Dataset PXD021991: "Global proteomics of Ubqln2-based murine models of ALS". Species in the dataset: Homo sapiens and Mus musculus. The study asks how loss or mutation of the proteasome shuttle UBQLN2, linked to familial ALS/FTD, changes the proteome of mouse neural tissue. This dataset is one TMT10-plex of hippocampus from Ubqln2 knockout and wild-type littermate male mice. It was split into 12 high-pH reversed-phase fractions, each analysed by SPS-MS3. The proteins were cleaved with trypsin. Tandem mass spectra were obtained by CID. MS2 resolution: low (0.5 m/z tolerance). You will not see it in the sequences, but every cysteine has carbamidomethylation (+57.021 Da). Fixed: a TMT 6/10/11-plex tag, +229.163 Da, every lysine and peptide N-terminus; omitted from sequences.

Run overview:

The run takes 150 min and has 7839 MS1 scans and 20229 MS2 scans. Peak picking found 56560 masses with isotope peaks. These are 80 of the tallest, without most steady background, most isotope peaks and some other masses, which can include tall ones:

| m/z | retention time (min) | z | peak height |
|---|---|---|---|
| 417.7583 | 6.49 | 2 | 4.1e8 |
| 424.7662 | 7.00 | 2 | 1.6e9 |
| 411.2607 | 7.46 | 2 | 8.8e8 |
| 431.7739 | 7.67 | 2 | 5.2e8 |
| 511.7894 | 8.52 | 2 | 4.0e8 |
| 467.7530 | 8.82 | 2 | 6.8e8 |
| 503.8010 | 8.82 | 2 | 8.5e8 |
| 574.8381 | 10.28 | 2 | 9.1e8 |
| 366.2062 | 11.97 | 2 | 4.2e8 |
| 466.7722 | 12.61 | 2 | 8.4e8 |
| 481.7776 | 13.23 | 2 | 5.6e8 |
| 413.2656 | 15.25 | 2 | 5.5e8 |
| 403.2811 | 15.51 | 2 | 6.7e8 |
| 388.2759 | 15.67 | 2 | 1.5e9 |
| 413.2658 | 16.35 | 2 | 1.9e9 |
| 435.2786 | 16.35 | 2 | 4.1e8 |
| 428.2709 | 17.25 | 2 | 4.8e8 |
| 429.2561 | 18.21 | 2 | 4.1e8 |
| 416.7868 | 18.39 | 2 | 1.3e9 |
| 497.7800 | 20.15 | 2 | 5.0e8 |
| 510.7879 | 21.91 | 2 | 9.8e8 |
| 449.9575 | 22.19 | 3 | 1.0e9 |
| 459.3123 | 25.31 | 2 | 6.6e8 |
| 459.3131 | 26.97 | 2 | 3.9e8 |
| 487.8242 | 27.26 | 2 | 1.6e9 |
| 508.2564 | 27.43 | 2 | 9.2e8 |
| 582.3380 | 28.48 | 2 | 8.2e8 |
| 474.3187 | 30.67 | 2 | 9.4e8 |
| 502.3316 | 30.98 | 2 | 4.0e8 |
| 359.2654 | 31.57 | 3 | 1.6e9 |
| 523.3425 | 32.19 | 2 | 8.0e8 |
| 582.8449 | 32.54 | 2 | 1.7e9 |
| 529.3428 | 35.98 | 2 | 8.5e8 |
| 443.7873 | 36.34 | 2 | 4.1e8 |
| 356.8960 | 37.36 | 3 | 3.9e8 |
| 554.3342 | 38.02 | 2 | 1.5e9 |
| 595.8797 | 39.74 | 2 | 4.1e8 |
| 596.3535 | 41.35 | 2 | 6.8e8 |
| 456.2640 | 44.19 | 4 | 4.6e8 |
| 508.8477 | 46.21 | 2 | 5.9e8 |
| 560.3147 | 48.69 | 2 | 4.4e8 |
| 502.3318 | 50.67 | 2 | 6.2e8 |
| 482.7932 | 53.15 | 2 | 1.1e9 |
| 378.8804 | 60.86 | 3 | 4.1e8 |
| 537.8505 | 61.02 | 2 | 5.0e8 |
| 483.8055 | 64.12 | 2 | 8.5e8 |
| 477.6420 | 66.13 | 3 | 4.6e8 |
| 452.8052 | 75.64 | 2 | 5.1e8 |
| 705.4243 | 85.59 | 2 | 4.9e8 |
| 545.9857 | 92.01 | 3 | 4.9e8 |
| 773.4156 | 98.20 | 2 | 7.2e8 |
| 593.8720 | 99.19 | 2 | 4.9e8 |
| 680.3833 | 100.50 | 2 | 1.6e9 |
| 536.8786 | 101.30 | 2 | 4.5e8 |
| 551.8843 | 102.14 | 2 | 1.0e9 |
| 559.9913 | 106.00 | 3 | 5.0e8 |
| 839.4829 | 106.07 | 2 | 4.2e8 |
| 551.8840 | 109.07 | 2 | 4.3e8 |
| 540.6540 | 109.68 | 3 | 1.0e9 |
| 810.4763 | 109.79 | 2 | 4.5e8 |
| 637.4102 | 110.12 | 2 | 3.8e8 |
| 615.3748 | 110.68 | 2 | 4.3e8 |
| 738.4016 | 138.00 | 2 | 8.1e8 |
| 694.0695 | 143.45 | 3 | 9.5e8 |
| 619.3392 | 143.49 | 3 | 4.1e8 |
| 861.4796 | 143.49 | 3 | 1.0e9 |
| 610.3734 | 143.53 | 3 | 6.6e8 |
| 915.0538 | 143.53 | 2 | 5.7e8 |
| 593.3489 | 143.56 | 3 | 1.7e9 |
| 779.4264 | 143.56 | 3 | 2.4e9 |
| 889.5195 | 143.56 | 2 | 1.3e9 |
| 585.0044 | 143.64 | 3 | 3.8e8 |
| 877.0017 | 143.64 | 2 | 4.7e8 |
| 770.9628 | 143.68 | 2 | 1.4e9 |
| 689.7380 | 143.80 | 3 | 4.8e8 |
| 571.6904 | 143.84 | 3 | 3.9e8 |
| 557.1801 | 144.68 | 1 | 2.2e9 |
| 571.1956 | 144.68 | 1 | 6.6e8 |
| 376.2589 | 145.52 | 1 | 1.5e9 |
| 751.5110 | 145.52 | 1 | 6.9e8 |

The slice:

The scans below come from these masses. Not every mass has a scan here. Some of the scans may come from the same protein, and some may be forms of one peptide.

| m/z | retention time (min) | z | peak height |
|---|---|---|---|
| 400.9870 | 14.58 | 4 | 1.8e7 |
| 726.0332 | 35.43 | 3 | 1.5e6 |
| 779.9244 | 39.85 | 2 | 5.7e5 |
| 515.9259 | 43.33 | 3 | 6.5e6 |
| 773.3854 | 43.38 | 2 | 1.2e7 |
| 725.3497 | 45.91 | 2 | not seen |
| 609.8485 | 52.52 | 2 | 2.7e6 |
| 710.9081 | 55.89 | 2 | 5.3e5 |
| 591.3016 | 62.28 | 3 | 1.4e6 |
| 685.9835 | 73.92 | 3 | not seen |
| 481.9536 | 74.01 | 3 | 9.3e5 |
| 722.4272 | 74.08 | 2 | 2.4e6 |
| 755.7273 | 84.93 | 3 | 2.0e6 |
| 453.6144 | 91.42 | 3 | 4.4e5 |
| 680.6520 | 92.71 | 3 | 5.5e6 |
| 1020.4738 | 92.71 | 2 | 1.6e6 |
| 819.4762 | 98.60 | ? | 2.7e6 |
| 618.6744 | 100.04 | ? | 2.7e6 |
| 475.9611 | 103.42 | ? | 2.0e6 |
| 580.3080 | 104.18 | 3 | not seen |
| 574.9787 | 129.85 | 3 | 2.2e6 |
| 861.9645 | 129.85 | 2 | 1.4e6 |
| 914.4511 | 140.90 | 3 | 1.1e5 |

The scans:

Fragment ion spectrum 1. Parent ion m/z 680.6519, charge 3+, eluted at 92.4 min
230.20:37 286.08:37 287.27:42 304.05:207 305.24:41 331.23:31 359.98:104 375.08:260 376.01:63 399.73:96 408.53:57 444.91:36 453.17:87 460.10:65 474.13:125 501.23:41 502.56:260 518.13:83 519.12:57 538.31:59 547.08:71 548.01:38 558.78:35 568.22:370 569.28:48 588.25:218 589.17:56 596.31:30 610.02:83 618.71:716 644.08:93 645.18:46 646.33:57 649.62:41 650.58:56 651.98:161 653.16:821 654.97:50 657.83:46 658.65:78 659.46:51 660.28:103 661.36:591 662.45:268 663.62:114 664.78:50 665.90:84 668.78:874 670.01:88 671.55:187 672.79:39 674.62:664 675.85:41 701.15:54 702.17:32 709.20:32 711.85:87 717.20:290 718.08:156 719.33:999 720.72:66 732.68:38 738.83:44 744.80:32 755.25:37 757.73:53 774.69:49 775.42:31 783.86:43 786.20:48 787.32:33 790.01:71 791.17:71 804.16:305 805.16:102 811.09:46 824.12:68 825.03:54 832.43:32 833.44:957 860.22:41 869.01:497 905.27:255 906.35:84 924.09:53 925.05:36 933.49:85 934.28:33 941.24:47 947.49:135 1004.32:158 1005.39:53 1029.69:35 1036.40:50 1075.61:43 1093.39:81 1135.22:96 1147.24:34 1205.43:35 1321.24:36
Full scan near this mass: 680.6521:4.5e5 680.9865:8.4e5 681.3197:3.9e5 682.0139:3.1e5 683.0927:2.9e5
Peptide call: DCLTPMGMTSENVAER, 99%
Protein: 3-ketoacyl-CoA thiolase A, peroxisomal (Acaa1a, Q921H8)
Peak assignments:
304.05,y2
375.08,y3
474.13,y4
588.25,y5
717.20,y6
804.16,y7
905.27,y8
453.17,y8^2
1036.40,y9
1093.39,y10
661.36,y12^2
711.85,y13^2
719.33,b4
947.49,b6
1004.32,b7
568.22,b8^2
618.71,b9^2
783.86,b12^2
833.44,b13^2
869.01,b14^2
933.49,b15^2
286.08,y2-H2O
653.16,b10-H2O^2
674.62,precursor-H2O^3
376.01,y3 13C
589.17,y5 13C
718.08,y6 13C
805.16,y7 13C
906.35,y8 13C
1005.39,b7 13C

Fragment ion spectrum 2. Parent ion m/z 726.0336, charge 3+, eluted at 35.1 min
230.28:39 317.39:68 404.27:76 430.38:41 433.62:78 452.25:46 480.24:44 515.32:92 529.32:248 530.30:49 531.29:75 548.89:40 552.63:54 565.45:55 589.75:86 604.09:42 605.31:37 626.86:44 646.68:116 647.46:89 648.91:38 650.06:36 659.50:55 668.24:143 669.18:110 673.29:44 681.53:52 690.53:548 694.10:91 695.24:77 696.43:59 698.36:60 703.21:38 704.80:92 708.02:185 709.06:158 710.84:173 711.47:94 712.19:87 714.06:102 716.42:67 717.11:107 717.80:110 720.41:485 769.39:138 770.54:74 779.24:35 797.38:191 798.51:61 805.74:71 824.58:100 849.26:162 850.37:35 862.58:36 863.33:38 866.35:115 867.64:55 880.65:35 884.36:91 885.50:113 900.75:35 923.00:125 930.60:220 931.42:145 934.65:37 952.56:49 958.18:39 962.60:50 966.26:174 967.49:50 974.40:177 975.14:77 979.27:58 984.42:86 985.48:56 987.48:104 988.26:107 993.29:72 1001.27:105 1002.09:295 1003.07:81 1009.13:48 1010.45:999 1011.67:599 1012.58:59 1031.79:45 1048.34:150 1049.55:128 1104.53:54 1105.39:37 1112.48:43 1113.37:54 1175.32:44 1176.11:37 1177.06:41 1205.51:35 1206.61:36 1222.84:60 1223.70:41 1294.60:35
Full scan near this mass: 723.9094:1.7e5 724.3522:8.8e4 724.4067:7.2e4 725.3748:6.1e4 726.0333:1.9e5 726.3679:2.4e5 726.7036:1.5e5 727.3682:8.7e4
Peptide call: SYSTESYGASQTRPVSAR, 99%
Protein: Leucine-rich repeat-containing protein 7 (Lrrc7, Q80TE7)
Peak assignments:
529.32,y5
565.45,y11^2
646.68,y12^2
690.53,y13^2
849.26,y16^2
930.60,y17^2
317.39,b1
480.24,b2
797.38,b5
884.36,b6
1104.53,b8
824.58,b13^2
966.26,b16^2
866.35,b6-H2O
452.25,a2
769.39,y7-NH3 or a5
720.41,precursor-H2O^3
530.30,y5 13C
798.51,b5 13C
1105.39,b8 13C

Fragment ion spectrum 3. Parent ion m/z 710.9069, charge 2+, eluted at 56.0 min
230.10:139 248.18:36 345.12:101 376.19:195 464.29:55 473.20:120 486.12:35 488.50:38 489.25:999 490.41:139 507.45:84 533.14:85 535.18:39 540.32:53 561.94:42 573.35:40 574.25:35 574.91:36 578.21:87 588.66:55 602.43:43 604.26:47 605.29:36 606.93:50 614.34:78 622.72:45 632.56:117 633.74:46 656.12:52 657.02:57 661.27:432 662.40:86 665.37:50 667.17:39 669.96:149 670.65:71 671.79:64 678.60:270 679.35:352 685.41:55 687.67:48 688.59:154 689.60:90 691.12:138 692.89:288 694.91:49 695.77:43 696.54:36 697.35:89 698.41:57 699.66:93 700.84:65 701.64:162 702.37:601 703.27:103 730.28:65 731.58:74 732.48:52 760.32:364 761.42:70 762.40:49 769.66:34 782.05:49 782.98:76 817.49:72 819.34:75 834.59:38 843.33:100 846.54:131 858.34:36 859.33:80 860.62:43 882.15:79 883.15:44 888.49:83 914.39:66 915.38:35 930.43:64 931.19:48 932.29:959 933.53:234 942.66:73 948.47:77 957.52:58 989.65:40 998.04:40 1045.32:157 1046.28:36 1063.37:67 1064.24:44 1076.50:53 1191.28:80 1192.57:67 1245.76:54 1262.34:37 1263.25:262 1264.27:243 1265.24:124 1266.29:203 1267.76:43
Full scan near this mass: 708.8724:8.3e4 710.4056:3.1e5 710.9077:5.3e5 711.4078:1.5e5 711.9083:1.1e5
Peptide call: DSTQVGDLK, 99%
Protein: CDK5 and ABL1 enzyme substrate 1 (CABLES1, Q8TDN4, Homo sapiens)
Peak assignments:
376.19,y1
489.25,y2
604.26,y3
661.27,y4
760.32,y5
888.49,y6
1076.50,y8
345.12,b1
533.14,b3
932.29,b7
1045.32,b8
914.39,b7-H2O
701.64,precursor-H2O^2
490.41,y2 13C
662.40,y4 13C
761.42,y5 13C
1046.28,b8 13C

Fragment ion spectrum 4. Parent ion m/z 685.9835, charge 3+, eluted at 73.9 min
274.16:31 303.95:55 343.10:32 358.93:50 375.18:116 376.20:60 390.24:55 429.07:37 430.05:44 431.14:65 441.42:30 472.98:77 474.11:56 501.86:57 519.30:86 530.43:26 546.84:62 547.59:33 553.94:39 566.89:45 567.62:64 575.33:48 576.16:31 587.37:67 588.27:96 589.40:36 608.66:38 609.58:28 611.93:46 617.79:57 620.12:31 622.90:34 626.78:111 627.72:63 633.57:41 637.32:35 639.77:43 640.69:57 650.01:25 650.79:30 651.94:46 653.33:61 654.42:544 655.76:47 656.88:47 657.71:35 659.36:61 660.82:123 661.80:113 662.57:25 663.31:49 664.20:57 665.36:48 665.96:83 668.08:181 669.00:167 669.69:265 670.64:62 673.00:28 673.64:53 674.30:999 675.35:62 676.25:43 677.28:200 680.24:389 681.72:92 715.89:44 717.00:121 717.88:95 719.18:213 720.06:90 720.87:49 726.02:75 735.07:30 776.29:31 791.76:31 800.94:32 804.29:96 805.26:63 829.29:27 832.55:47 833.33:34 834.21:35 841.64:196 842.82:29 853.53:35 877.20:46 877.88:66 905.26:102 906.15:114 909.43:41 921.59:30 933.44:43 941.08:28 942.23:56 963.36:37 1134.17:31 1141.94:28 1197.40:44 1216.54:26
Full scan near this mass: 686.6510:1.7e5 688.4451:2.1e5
Relative to scan 1, the neutral mass is about 15.99 Da heavier. The peaks in common include scan 1's b4, y3, y5, y6, y7 and y8. Shifted by that mass, divided by the ion's charge: scan 1's b6 to 963.36, b9^2 to 626.78, b13^2 to 841.64, y12^2 to 669.69.
Peptide call: DCLTPM[+15.9949]GMTSENVAER, 65%; else DCLTPMGM[+15.9949]TSENVAER, 35%
Protein: 3-ketoacyl-CoA thiolase A, peroxisomal (Acaa1a, Q921H8)
Peak assignments for the leading candidate:
375.18,y3
588.27,y5
717.00,y6
804.29,y7
905.26,y8
669.69,y12^2
719.18,b4
963.36,b6
626.78,b9^2
841.64,b13^2
680.24,precursor-H2O^3
589.40,y5 13C
720.06,b4 13C
805.26,y7 13C

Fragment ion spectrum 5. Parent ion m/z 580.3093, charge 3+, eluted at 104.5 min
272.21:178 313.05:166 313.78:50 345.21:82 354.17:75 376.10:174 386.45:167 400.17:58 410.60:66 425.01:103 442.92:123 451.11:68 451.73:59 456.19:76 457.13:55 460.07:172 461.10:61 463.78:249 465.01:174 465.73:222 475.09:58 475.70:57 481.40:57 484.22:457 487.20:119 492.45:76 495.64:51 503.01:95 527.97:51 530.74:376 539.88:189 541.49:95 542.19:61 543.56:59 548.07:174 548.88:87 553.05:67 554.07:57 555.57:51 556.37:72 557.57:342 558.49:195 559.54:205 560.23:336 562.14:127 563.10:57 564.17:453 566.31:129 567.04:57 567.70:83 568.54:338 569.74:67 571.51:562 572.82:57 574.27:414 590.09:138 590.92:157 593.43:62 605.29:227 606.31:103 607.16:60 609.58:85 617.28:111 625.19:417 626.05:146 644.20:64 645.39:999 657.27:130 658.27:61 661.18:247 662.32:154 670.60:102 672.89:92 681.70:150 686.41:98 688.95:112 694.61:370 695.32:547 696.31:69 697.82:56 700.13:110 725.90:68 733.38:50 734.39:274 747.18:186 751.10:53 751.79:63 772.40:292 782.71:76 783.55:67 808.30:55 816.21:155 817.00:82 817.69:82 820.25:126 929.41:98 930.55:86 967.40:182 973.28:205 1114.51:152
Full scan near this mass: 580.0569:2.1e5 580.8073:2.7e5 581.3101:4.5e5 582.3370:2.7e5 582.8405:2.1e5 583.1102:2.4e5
Peptide call: VLTNYM[+15.9949]FPQQPR, 90%
Protein: Leucine-rich repeat-containing protein 7 (Lrrc7, Q80TE7) (or a close relative)
Peak assignments:
272.21,y2
400.17,y3
625.19,y5
772.40,y6
460.07,y7^2
657.27,b4
820.25,b5
967.40,b6
484.22,b6^2
1114.51,b7
557.57,b7^2
670.60,b9^2
734.39,b10^2
574.27,precursor-H2O^3
626.05,y5 13C
658.27,b4 13C

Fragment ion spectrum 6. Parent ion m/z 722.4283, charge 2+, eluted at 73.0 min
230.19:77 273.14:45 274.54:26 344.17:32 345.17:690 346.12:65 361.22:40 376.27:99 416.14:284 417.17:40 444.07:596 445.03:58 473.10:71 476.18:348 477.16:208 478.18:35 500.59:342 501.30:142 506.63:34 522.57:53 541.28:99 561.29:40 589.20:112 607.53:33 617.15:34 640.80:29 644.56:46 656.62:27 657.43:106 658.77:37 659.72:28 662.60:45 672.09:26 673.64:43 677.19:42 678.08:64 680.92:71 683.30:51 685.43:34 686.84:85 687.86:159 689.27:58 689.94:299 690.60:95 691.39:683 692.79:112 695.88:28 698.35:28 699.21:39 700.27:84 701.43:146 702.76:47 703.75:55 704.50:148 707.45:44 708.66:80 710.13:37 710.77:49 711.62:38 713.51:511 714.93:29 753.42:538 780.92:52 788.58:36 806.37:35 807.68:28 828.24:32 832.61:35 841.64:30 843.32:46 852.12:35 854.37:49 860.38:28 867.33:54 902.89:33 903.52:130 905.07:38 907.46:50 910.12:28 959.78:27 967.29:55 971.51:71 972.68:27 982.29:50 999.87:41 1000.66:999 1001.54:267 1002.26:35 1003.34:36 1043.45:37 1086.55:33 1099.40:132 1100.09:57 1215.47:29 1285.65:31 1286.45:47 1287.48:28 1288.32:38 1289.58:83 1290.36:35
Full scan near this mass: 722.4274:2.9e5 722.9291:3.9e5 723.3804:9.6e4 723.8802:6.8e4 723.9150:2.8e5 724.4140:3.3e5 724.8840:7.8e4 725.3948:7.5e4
Peptide call: DVPPDTITK, 99%
Protein: Leucine-rich repeat-containing protein 7 (Lrrc7, Q80TE7)
Peak assignments:
376.27,y1
691.39,y4
806.37,y5
903.52,y6
1000.66,y7
500.59,y7^2
345.17,b1
444.07,b2
541.28,b3
753.42,b5
854.37,b6
416.14,a2
713.51,precursor-H2O^2
445.03,b2 13C
1001.54,y7 13C

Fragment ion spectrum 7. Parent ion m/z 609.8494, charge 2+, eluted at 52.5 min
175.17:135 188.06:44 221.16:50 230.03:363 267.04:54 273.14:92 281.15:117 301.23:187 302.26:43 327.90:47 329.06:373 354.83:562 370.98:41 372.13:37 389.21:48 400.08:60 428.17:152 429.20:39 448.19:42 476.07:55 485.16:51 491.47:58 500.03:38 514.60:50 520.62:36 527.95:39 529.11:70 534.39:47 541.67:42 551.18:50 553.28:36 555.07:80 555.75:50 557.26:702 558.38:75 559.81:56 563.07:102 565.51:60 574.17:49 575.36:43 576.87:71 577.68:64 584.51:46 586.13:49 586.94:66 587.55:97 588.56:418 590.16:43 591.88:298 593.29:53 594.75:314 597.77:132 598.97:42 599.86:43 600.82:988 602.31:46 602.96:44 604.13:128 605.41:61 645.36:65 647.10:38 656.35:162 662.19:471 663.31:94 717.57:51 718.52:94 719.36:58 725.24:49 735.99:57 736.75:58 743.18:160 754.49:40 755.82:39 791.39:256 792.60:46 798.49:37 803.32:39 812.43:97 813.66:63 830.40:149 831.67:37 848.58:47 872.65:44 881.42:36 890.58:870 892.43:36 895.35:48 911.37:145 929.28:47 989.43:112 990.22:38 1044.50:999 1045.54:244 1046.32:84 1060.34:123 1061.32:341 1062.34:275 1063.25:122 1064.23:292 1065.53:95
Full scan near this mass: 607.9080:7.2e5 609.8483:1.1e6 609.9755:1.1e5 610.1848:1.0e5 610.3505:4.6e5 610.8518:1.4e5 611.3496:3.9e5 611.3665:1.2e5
Peptide call: VVEVSSVDR, 99%
Protein: Guanine nucleotide-binding protein-like 3-like protein (Gnl3l, Q6PGG6)
Peak assignments:
175.17,y1
389.21,y3
563.07,y5
662.19,y6
791.39,y7
890.58,y8
329.06,b1
428.17,b2
557.26,b3
656.35,b4
743.18,b5
830.40,b6
1044.50,b8
812.43,b6-H2O
911.37,b7-H2O
301.23,a1
273.14,y2-NH3 or y5-H2O^2
600.82,precursor-H2O^2
429.20,b2 13C
558.38,b3 13C
663.31,y6 13C
1045.54,b8 13C

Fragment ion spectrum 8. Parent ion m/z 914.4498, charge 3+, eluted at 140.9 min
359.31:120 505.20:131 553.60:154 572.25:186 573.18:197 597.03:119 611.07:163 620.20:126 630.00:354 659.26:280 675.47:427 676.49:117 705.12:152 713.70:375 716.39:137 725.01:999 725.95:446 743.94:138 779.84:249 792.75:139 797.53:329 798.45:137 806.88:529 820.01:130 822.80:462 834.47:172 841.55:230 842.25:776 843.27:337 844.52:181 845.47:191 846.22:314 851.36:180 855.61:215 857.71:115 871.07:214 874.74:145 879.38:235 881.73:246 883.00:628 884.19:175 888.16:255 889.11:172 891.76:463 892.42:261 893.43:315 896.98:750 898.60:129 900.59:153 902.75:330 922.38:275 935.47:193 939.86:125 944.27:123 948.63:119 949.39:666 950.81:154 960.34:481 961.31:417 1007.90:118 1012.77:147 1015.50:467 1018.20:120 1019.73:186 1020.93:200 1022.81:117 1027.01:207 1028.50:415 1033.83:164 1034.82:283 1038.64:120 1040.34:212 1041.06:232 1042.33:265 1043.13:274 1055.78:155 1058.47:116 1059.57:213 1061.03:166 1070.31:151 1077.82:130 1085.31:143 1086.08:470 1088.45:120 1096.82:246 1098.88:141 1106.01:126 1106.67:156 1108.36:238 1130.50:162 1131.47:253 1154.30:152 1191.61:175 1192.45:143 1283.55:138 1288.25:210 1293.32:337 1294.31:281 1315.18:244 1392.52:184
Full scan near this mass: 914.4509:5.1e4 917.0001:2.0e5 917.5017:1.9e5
Peptide call: LATDLPGHADEVYAVDWSPDGQR, 99%
Protein: Notchless protein homolog 1 (Nle1, Q8VEJ4)
Peak assignments:
572.25,y5
659.26,y6
960.34,y8
1130.50,y10
1293.32,y11
1392.52,y12
675.47,b11^2
725.01,b12^2
806.88,b13^2
842.25,b14^2
891.76,b15^2
949.39,b16^2
1085.31,b18^2
879.38,b7-H2O
1042.33,y9-NH3 or b17^2
1294.31,y11 13C

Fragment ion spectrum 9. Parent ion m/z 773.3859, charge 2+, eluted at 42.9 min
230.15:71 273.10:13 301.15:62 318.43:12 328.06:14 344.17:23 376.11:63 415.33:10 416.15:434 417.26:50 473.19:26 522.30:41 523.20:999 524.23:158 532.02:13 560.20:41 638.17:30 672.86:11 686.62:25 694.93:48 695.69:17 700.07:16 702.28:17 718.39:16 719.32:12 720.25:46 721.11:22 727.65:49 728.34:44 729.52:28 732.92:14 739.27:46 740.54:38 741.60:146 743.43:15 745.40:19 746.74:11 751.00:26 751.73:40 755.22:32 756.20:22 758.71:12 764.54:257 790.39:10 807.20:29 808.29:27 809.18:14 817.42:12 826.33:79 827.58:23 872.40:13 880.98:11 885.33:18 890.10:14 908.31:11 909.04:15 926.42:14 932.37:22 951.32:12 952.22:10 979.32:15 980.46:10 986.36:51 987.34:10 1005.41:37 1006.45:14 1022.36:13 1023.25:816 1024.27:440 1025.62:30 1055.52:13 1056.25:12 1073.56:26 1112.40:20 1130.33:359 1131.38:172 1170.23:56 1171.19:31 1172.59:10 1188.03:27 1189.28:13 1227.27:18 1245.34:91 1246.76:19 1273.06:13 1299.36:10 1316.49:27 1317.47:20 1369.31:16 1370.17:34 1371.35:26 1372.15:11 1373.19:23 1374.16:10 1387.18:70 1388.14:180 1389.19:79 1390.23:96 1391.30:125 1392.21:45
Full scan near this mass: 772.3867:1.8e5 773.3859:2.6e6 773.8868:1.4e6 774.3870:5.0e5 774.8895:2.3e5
Peptide call: ADGSCSTDFK, 99%
Protein: Inositol-trisphosphate 3-kinase A (Itpka, Q8R071)
Peak assignments:
376.11,y1
523.20,y2
638.17,y3
739.27,y4
826.33,y5
986.36,y6
1130.33,y8
1245.34,y9
301.15,b1
416.15,b2
473.19,b3
560.20,b4
720.25,b5
807.20,b6
1023.25,b8
1170.23,b9
1112.40,y8-H2O
1005.41,b8-H2O
764.54,precursor-H2O^2
417.26,b2 13C
524.23,y2 13C
721.11,b5 13C
987.34,y6 13C
1006.45,b8-H2O 13C
1024.27,b8 13C
1131.38,y8 13C
1171.19,b9 13C

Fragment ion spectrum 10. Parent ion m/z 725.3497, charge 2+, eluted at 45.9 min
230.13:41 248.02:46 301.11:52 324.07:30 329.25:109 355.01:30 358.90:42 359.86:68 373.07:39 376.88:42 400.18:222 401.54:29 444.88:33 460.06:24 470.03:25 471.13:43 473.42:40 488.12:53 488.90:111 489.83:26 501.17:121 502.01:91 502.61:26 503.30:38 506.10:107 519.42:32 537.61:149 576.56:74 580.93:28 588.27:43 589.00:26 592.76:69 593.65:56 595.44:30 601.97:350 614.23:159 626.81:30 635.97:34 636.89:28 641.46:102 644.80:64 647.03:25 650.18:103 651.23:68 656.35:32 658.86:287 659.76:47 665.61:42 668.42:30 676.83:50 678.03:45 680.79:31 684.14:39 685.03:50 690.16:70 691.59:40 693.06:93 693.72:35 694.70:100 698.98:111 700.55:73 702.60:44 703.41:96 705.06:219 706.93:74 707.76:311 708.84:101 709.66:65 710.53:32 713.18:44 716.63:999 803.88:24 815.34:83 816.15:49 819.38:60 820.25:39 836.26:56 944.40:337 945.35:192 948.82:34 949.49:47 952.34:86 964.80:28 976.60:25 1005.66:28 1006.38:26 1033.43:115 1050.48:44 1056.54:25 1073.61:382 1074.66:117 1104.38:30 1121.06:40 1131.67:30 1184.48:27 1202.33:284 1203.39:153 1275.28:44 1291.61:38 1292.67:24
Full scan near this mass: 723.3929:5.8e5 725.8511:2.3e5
Peptide call: VATLNSEEEND, 99%
Protein: Vigilin (Hdlbp, Q8VDJ3)
Peak assignments:
248.02,y2
506.10,y4
836.26,y7
329.25,b1
400.18,b2
501.17,b3
614.23,b4
815.34,b6
944.40,b7
1073.61,b8
1202.33,b9
488.12,y4-H2O
488.90,y4-NH3
705.06,y6-NH3
1033.43,y9-NH3
1104.38,y10-NH3
1056.54,b8-NH3
1184.48,b9-H2O
301.11,a1
716.63,precursor-H2O^2
489.83,y4-NH3 13C
816.15,b6 13C
945.35,b7 13C
1074.66,b8 13C
1203.39,b9 13C

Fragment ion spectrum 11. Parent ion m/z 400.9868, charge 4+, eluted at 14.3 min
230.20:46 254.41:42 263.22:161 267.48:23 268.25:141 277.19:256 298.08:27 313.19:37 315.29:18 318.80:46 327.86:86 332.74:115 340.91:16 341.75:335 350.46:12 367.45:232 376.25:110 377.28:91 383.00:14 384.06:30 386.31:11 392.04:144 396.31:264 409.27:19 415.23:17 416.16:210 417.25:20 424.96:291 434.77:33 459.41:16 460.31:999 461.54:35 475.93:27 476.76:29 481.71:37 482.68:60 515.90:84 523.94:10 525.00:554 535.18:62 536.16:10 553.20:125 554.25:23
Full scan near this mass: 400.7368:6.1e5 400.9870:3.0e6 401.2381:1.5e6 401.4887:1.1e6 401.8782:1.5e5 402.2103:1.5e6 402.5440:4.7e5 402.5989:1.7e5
Peptide call: ADHEADKK, 99%
Protein: Rho-associated protein kinase 2 (Rock2, P70336)
Peak assignments:
376.25,y1
367.45,y2^2
424.96,y3^2
460.31,y4^2
525.00,y5^2
416.16,b2
553.20,b3
277.19,b3^2
341.75,b4^2
434.77,b6^2
515.90,y5-H2O^2
535.18,b3-H2O
332.74,b4-H2O^2
417.25,b2 13C
536.16,b3-H2O 13C
554.25,b3 13C

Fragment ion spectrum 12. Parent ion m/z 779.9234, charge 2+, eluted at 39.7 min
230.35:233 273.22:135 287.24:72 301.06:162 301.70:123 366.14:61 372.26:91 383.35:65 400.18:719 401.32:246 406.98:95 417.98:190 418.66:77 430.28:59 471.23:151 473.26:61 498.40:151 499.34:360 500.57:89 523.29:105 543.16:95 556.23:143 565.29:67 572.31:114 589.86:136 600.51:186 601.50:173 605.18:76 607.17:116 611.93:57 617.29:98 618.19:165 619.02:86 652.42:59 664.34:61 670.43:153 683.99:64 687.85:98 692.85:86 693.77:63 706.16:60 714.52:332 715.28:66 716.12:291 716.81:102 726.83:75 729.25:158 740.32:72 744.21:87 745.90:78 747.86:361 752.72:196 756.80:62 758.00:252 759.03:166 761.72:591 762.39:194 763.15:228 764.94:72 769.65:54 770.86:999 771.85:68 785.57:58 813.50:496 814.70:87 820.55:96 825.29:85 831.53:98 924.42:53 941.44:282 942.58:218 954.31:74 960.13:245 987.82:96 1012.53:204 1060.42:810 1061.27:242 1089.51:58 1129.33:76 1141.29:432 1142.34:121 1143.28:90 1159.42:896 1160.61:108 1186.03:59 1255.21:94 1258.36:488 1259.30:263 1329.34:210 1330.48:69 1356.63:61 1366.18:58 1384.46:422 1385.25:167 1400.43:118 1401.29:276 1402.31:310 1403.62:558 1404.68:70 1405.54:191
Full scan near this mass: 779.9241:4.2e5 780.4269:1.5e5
Peptide call: AVVTNVQAENER, 99%
Protein: Protein bicaudal D homolog 1 (Bicd1, Q8BR07)
Peak assignments:
417.98,y3
618.19,y5
1060.42,y9
1159.42,y10
1258.36,y11
301.06,b1
400.18,b2
499.34,b3
600.51,b4
714.52,b5
813.50,b6
941.44,b7
1012.53,b8
1384.46,b11
729.25,y6-NH3
924.42,b7-NH3
273.22,a1
372.26,a2
471.23,a3
572.31,a4
1356.63,a11
770.86,precursor-H2O^2
401.32,b2 13C
619.02,y5 13C
942.58,b7 13C
1061.27,y9 13C
1160.61,y10 13C
1259.30,y11 13C

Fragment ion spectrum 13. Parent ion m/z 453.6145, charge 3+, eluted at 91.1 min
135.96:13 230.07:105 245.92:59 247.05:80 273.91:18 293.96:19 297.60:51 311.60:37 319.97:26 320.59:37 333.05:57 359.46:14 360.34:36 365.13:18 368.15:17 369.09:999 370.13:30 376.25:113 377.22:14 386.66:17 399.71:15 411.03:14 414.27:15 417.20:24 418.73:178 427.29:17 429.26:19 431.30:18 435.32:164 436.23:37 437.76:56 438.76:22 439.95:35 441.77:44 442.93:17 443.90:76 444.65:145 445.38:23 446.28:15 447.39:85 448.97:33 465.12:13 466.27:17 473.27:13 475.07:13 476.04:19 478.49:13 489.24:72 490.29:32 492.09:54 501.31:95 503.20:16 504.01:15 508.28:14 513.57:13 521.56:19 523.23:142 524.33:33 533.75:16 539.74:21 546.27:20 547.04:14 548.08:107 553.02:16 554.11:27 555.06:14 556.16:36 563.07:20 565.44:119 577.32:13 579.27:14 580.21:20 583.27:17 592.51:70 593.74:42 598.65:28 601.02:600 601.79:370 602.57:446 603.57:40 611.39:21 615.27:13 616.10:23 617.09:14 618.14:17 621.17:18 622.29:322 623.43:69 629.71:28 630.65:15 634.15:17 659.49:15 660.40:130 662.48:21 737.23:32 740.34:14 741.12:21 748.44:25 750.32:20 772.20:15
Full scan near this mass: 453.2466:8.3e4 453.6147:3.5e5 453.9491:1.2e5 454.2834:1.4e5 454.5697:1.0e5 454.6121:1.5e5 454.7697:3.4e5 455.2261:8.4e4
Peptide call: RHVDVFK, 75%
Protein: Glutamate decarboxylase 2 (Gad2, P48320), if the peptide is right
Peak assignments:
376.25,y1
369.09,y4^2 or b4^2
418.73,y5^2 or b5^2
523.23,y2 or b2
622.29,y3 or b3
377.22,y1 13C

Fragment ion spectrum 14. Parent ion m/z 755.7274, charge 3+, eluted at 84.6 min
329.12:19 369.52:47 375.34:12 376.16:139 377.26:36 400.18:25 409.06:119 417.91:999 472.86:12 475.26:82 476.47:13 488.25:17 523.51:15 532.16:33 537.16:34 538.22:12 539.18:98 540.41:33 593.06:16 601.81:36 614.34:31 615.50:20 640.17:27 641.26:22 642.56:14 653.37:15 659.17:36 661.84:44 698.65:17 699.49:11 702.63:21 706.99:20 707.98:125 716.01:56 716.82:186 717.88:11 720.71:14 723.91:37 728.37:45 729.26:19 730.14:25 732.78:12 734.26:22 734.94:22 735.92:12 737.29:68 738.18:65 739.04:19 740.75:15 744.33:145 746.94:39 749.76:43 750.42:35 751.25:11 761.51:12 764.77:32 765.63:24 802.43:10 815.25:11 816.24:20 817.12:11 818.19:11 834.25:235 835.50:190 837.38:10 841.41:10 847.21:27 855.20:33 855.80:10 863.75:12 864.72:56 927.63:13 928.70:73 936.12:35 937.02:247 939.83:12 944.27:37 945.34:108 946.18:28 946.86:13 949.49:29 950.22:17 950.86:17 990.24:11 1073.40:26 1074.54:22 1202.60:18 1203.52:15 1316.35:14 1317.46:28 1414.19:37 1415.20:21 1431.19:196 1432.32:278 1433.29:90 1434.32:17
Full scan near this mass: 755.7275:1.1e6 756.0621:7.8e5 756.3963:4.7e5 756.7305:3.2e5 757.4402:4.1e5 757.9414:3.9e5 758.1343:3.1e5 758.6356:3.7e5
Compared with scan 10, this peptide measures about 815.48 Da heavier. Shared peaks include that scan's b2, b4, b7 and b8.
Peptide call: VATLNSEEENDPPTYK, 99%
Protein: Vigilin (Hdlbp, Q8VDJ3)
Peak assignments:
376.16,y1
539.18,y2
640.17,y3
737.29,y4
834.25,y5
417.91,y5^2
949.49,y6
475.26,y6^2
532.16,y7^2
400.18,b2
614.34,b4
728.37,b5
944.27,b7
1073.40,b8
537.16,b8^2
601.81,b9^2
764.77,b12^2
945.34,b15^2
716.82,y10-H2O^2 or b11^2
377.26,y1 13C
729.26,b5 13C
1074.54,b8 13C

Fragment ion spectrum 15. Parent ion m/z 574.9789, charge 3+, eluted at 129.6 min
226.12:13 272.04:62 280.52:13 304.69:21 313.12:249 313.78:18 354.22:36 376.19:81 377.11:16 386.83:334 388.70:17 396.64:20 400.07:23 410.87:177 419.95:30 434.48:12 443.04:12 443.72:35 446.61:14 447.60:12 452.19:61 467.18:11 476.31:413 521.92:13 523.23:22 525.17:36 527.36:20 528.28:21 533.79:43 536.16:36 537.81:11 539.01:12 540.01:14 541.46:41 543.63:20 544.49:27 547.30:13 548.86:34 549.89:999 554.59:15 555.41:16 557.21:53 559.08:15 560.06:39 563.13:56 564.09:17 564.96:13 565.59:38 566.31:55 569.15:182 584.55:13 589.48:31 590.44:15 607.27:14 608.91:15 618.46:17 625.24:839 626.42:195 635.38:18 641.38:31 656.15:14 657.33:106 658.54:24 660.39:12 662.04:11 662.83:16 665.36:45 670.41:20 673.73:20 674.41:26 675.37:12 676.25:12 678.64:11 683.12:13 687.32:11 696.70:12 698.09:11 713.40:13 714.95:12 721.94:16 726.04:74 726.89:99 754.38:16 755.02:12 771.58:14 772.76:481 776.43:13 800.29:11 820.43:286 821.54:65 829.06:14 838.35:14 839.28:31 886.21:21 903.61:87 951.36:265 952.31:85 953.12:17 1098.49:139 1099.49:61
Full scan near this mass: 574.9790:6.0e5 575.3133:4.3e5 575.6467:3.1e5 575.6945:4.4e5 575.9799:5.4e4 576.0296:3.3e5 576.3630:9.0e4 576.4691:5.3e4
Against scan 5, the neutral mass is about 15.99 Da lighter. Recurring here: that scan's b4, b5, y2, y3 and y5. Shifted by that mass, divided by the ion's charge: that scan's b6 to 951.36, b6^2 to 476.31, b7 to 1098.49, b7^2 to 549.89, y7^2 to 452.19.
Peptide call: VLTNYMFPQQPR, 99%
Protein: Leucine-rich repeat-containing protein 7 (Lrrc7, Q80TE7) (or a close relative)
Peak assignments:
272.04,y2
400.07,y3
528.28,y4
625.24,y5
313.12,y5^2
386.83,y6^2
452.19,y7^2
533.79,y8^2
641.38,y10^2
657.33,b4
820.43,b5
410.87,b5^2
951.36,b6
476.31,b6^2
1098.49,b7
549.89,b7^2
569.15,precursor-H2O^3
626.42,y5 13C
821.54,b5 13C
952.31,b6 13C
1099.49,b7 13C

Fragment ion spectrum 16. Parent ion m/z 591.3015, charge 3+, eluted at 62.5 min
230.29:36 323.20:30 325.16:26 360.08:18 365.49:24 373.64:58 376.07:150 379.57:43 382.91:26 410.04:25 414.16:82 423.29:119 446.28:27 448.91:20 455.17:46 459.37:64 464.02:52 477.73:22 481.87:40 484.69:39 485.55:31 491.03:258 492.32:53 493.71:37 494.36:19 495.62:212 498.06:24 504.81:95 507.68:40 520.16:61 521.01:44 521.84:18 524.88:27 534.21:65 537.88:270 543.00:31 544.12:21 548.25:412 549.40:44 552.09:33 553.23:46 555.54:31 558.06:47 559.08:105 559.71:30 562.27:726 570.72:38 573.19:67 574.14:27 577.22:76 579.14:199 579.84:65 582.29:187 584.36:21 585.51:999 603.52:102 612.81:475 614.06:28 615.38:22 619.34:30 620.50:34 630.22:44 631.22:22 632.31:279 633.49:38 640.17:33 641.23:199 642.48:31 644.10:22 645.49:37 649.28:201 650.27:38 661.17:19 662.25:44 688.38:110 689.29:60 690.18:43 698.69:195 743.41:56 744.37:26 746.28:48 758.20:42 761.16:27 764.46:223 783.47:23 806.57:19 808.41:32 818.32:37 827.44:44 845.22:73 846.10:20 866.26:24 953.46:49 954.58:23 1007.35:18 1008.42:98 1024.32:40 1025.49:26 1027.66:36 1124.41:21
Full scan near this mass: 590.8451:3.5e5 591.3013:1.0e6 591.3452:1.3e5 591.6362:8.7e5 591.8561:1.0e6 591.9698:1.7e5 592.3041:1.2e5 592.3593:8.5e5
Peptide call: HYDLSYDTGDK, 99%
Protein: Glutamate decarboxylase 2 (Gad2, P48320)
Peak assignments:
376.07,y1
491.03,y2
548.25,y3
649.28,y4
764.46,y5
758.20,b4
845.22,b5
423.29,b5^2
1008.42,b6
504.81,b6^2
562.27,b7^2
612.81,b8^2
641.23,b9^2
698.69,b10^2
414.16,b5-H2O^2
495.62,b6-H2O^2
632.31,y4-NH3 or b9-H2O^2
585.51,precursor-H2O^3
549.40,y3 13C
650.27,y4 13C
846.10,b5 13C

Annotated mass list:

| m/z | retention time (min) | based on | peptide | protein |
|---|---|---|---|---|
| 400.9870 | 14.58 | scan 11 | ADHEADKK | Rock2 |
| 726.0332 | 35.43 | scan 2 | SYSTESYGASQTRPVSAR | Lrrc7 |
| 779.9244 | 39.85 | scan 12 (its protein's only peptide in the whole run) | AVVTNVQAENER | Bicd1 (rests on one peptide) |
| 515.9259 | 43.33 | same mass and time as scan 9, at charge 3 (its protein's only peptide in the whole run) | ADGSCSTDFK | Itpka (rests on one peptide) |
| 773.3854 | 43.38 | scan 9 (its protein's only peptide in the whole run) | ADGSCSTDFK | Itpka (rests on one peptide) |
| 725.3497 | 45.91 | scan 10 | VATLNSEEEND | Hdlbp |
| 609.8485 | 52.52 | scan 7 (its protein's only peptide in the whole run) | VVEVSSVDR | Gnl3l (rests on one peptide) |
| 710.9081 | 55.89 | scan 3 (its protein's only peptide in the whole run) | DSTQVGDLK | CABLES1 (rests on one peptide) |
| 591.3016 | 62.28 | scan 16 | HYDLSYDTGDK | Gad2 |
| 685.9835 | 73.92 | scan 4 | DCLTPM[+15.9949]GMTSENVAER (site uncertain) | Acaa1a |
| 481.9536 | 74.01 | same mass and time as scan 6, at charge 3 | DVPPDTITK | Lrrc7 |
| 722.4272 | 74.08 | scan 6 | DVPPDTITK | Lrrc7 |
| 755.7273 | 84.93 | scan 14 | VATLNSEEENDPPTYK | Hdlbp |
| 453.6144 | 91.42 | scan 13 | RHVDVFK (uncertain) | Gad2, if the peptide is right |
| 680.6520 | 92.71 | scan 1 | DCLTPMGMTSENVAER | Acaa1a |
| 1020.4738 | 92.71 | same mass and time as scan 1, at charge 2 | DCLTPMGMTSENVAER | Acaa1a |
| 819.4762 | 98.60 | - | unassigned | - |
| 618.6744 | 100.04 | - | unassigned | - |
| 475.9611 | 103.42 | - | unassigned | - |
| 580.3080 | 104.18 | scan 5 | VLTNYM[+15.9949]FPQQPR | Lrrc7 (or a close relative) |
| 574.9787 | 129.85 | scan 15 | VLTNYMFPQQPR | Lrrc7 (or a close relative) |
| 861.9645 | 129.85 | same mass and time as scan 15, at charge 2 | VLTNYMFPQQPR | Lrrc7 (or a close relative) |
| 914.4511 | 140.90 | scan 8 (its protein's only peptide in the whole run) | LATDLPGHADEVYAVDWSPDGQR | Nle1 (rests on one peptide) |

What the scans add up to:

- Scans 2, 5, 6 and 15: 3 peptides of Leucine-rich repeat-containing protein 7 (Lrrc7, Q80TE7). These scans cover residues 421-432, 1204-1221 and 1316-1324 of its 1490 residues. 1 of the peptides could also come from a close relative.
- Scans 10 and 14: 2 peptides of Vigilin (Hdlbp, Q8VDJ3). These scans cover residues 26-41 of its 1268 residues.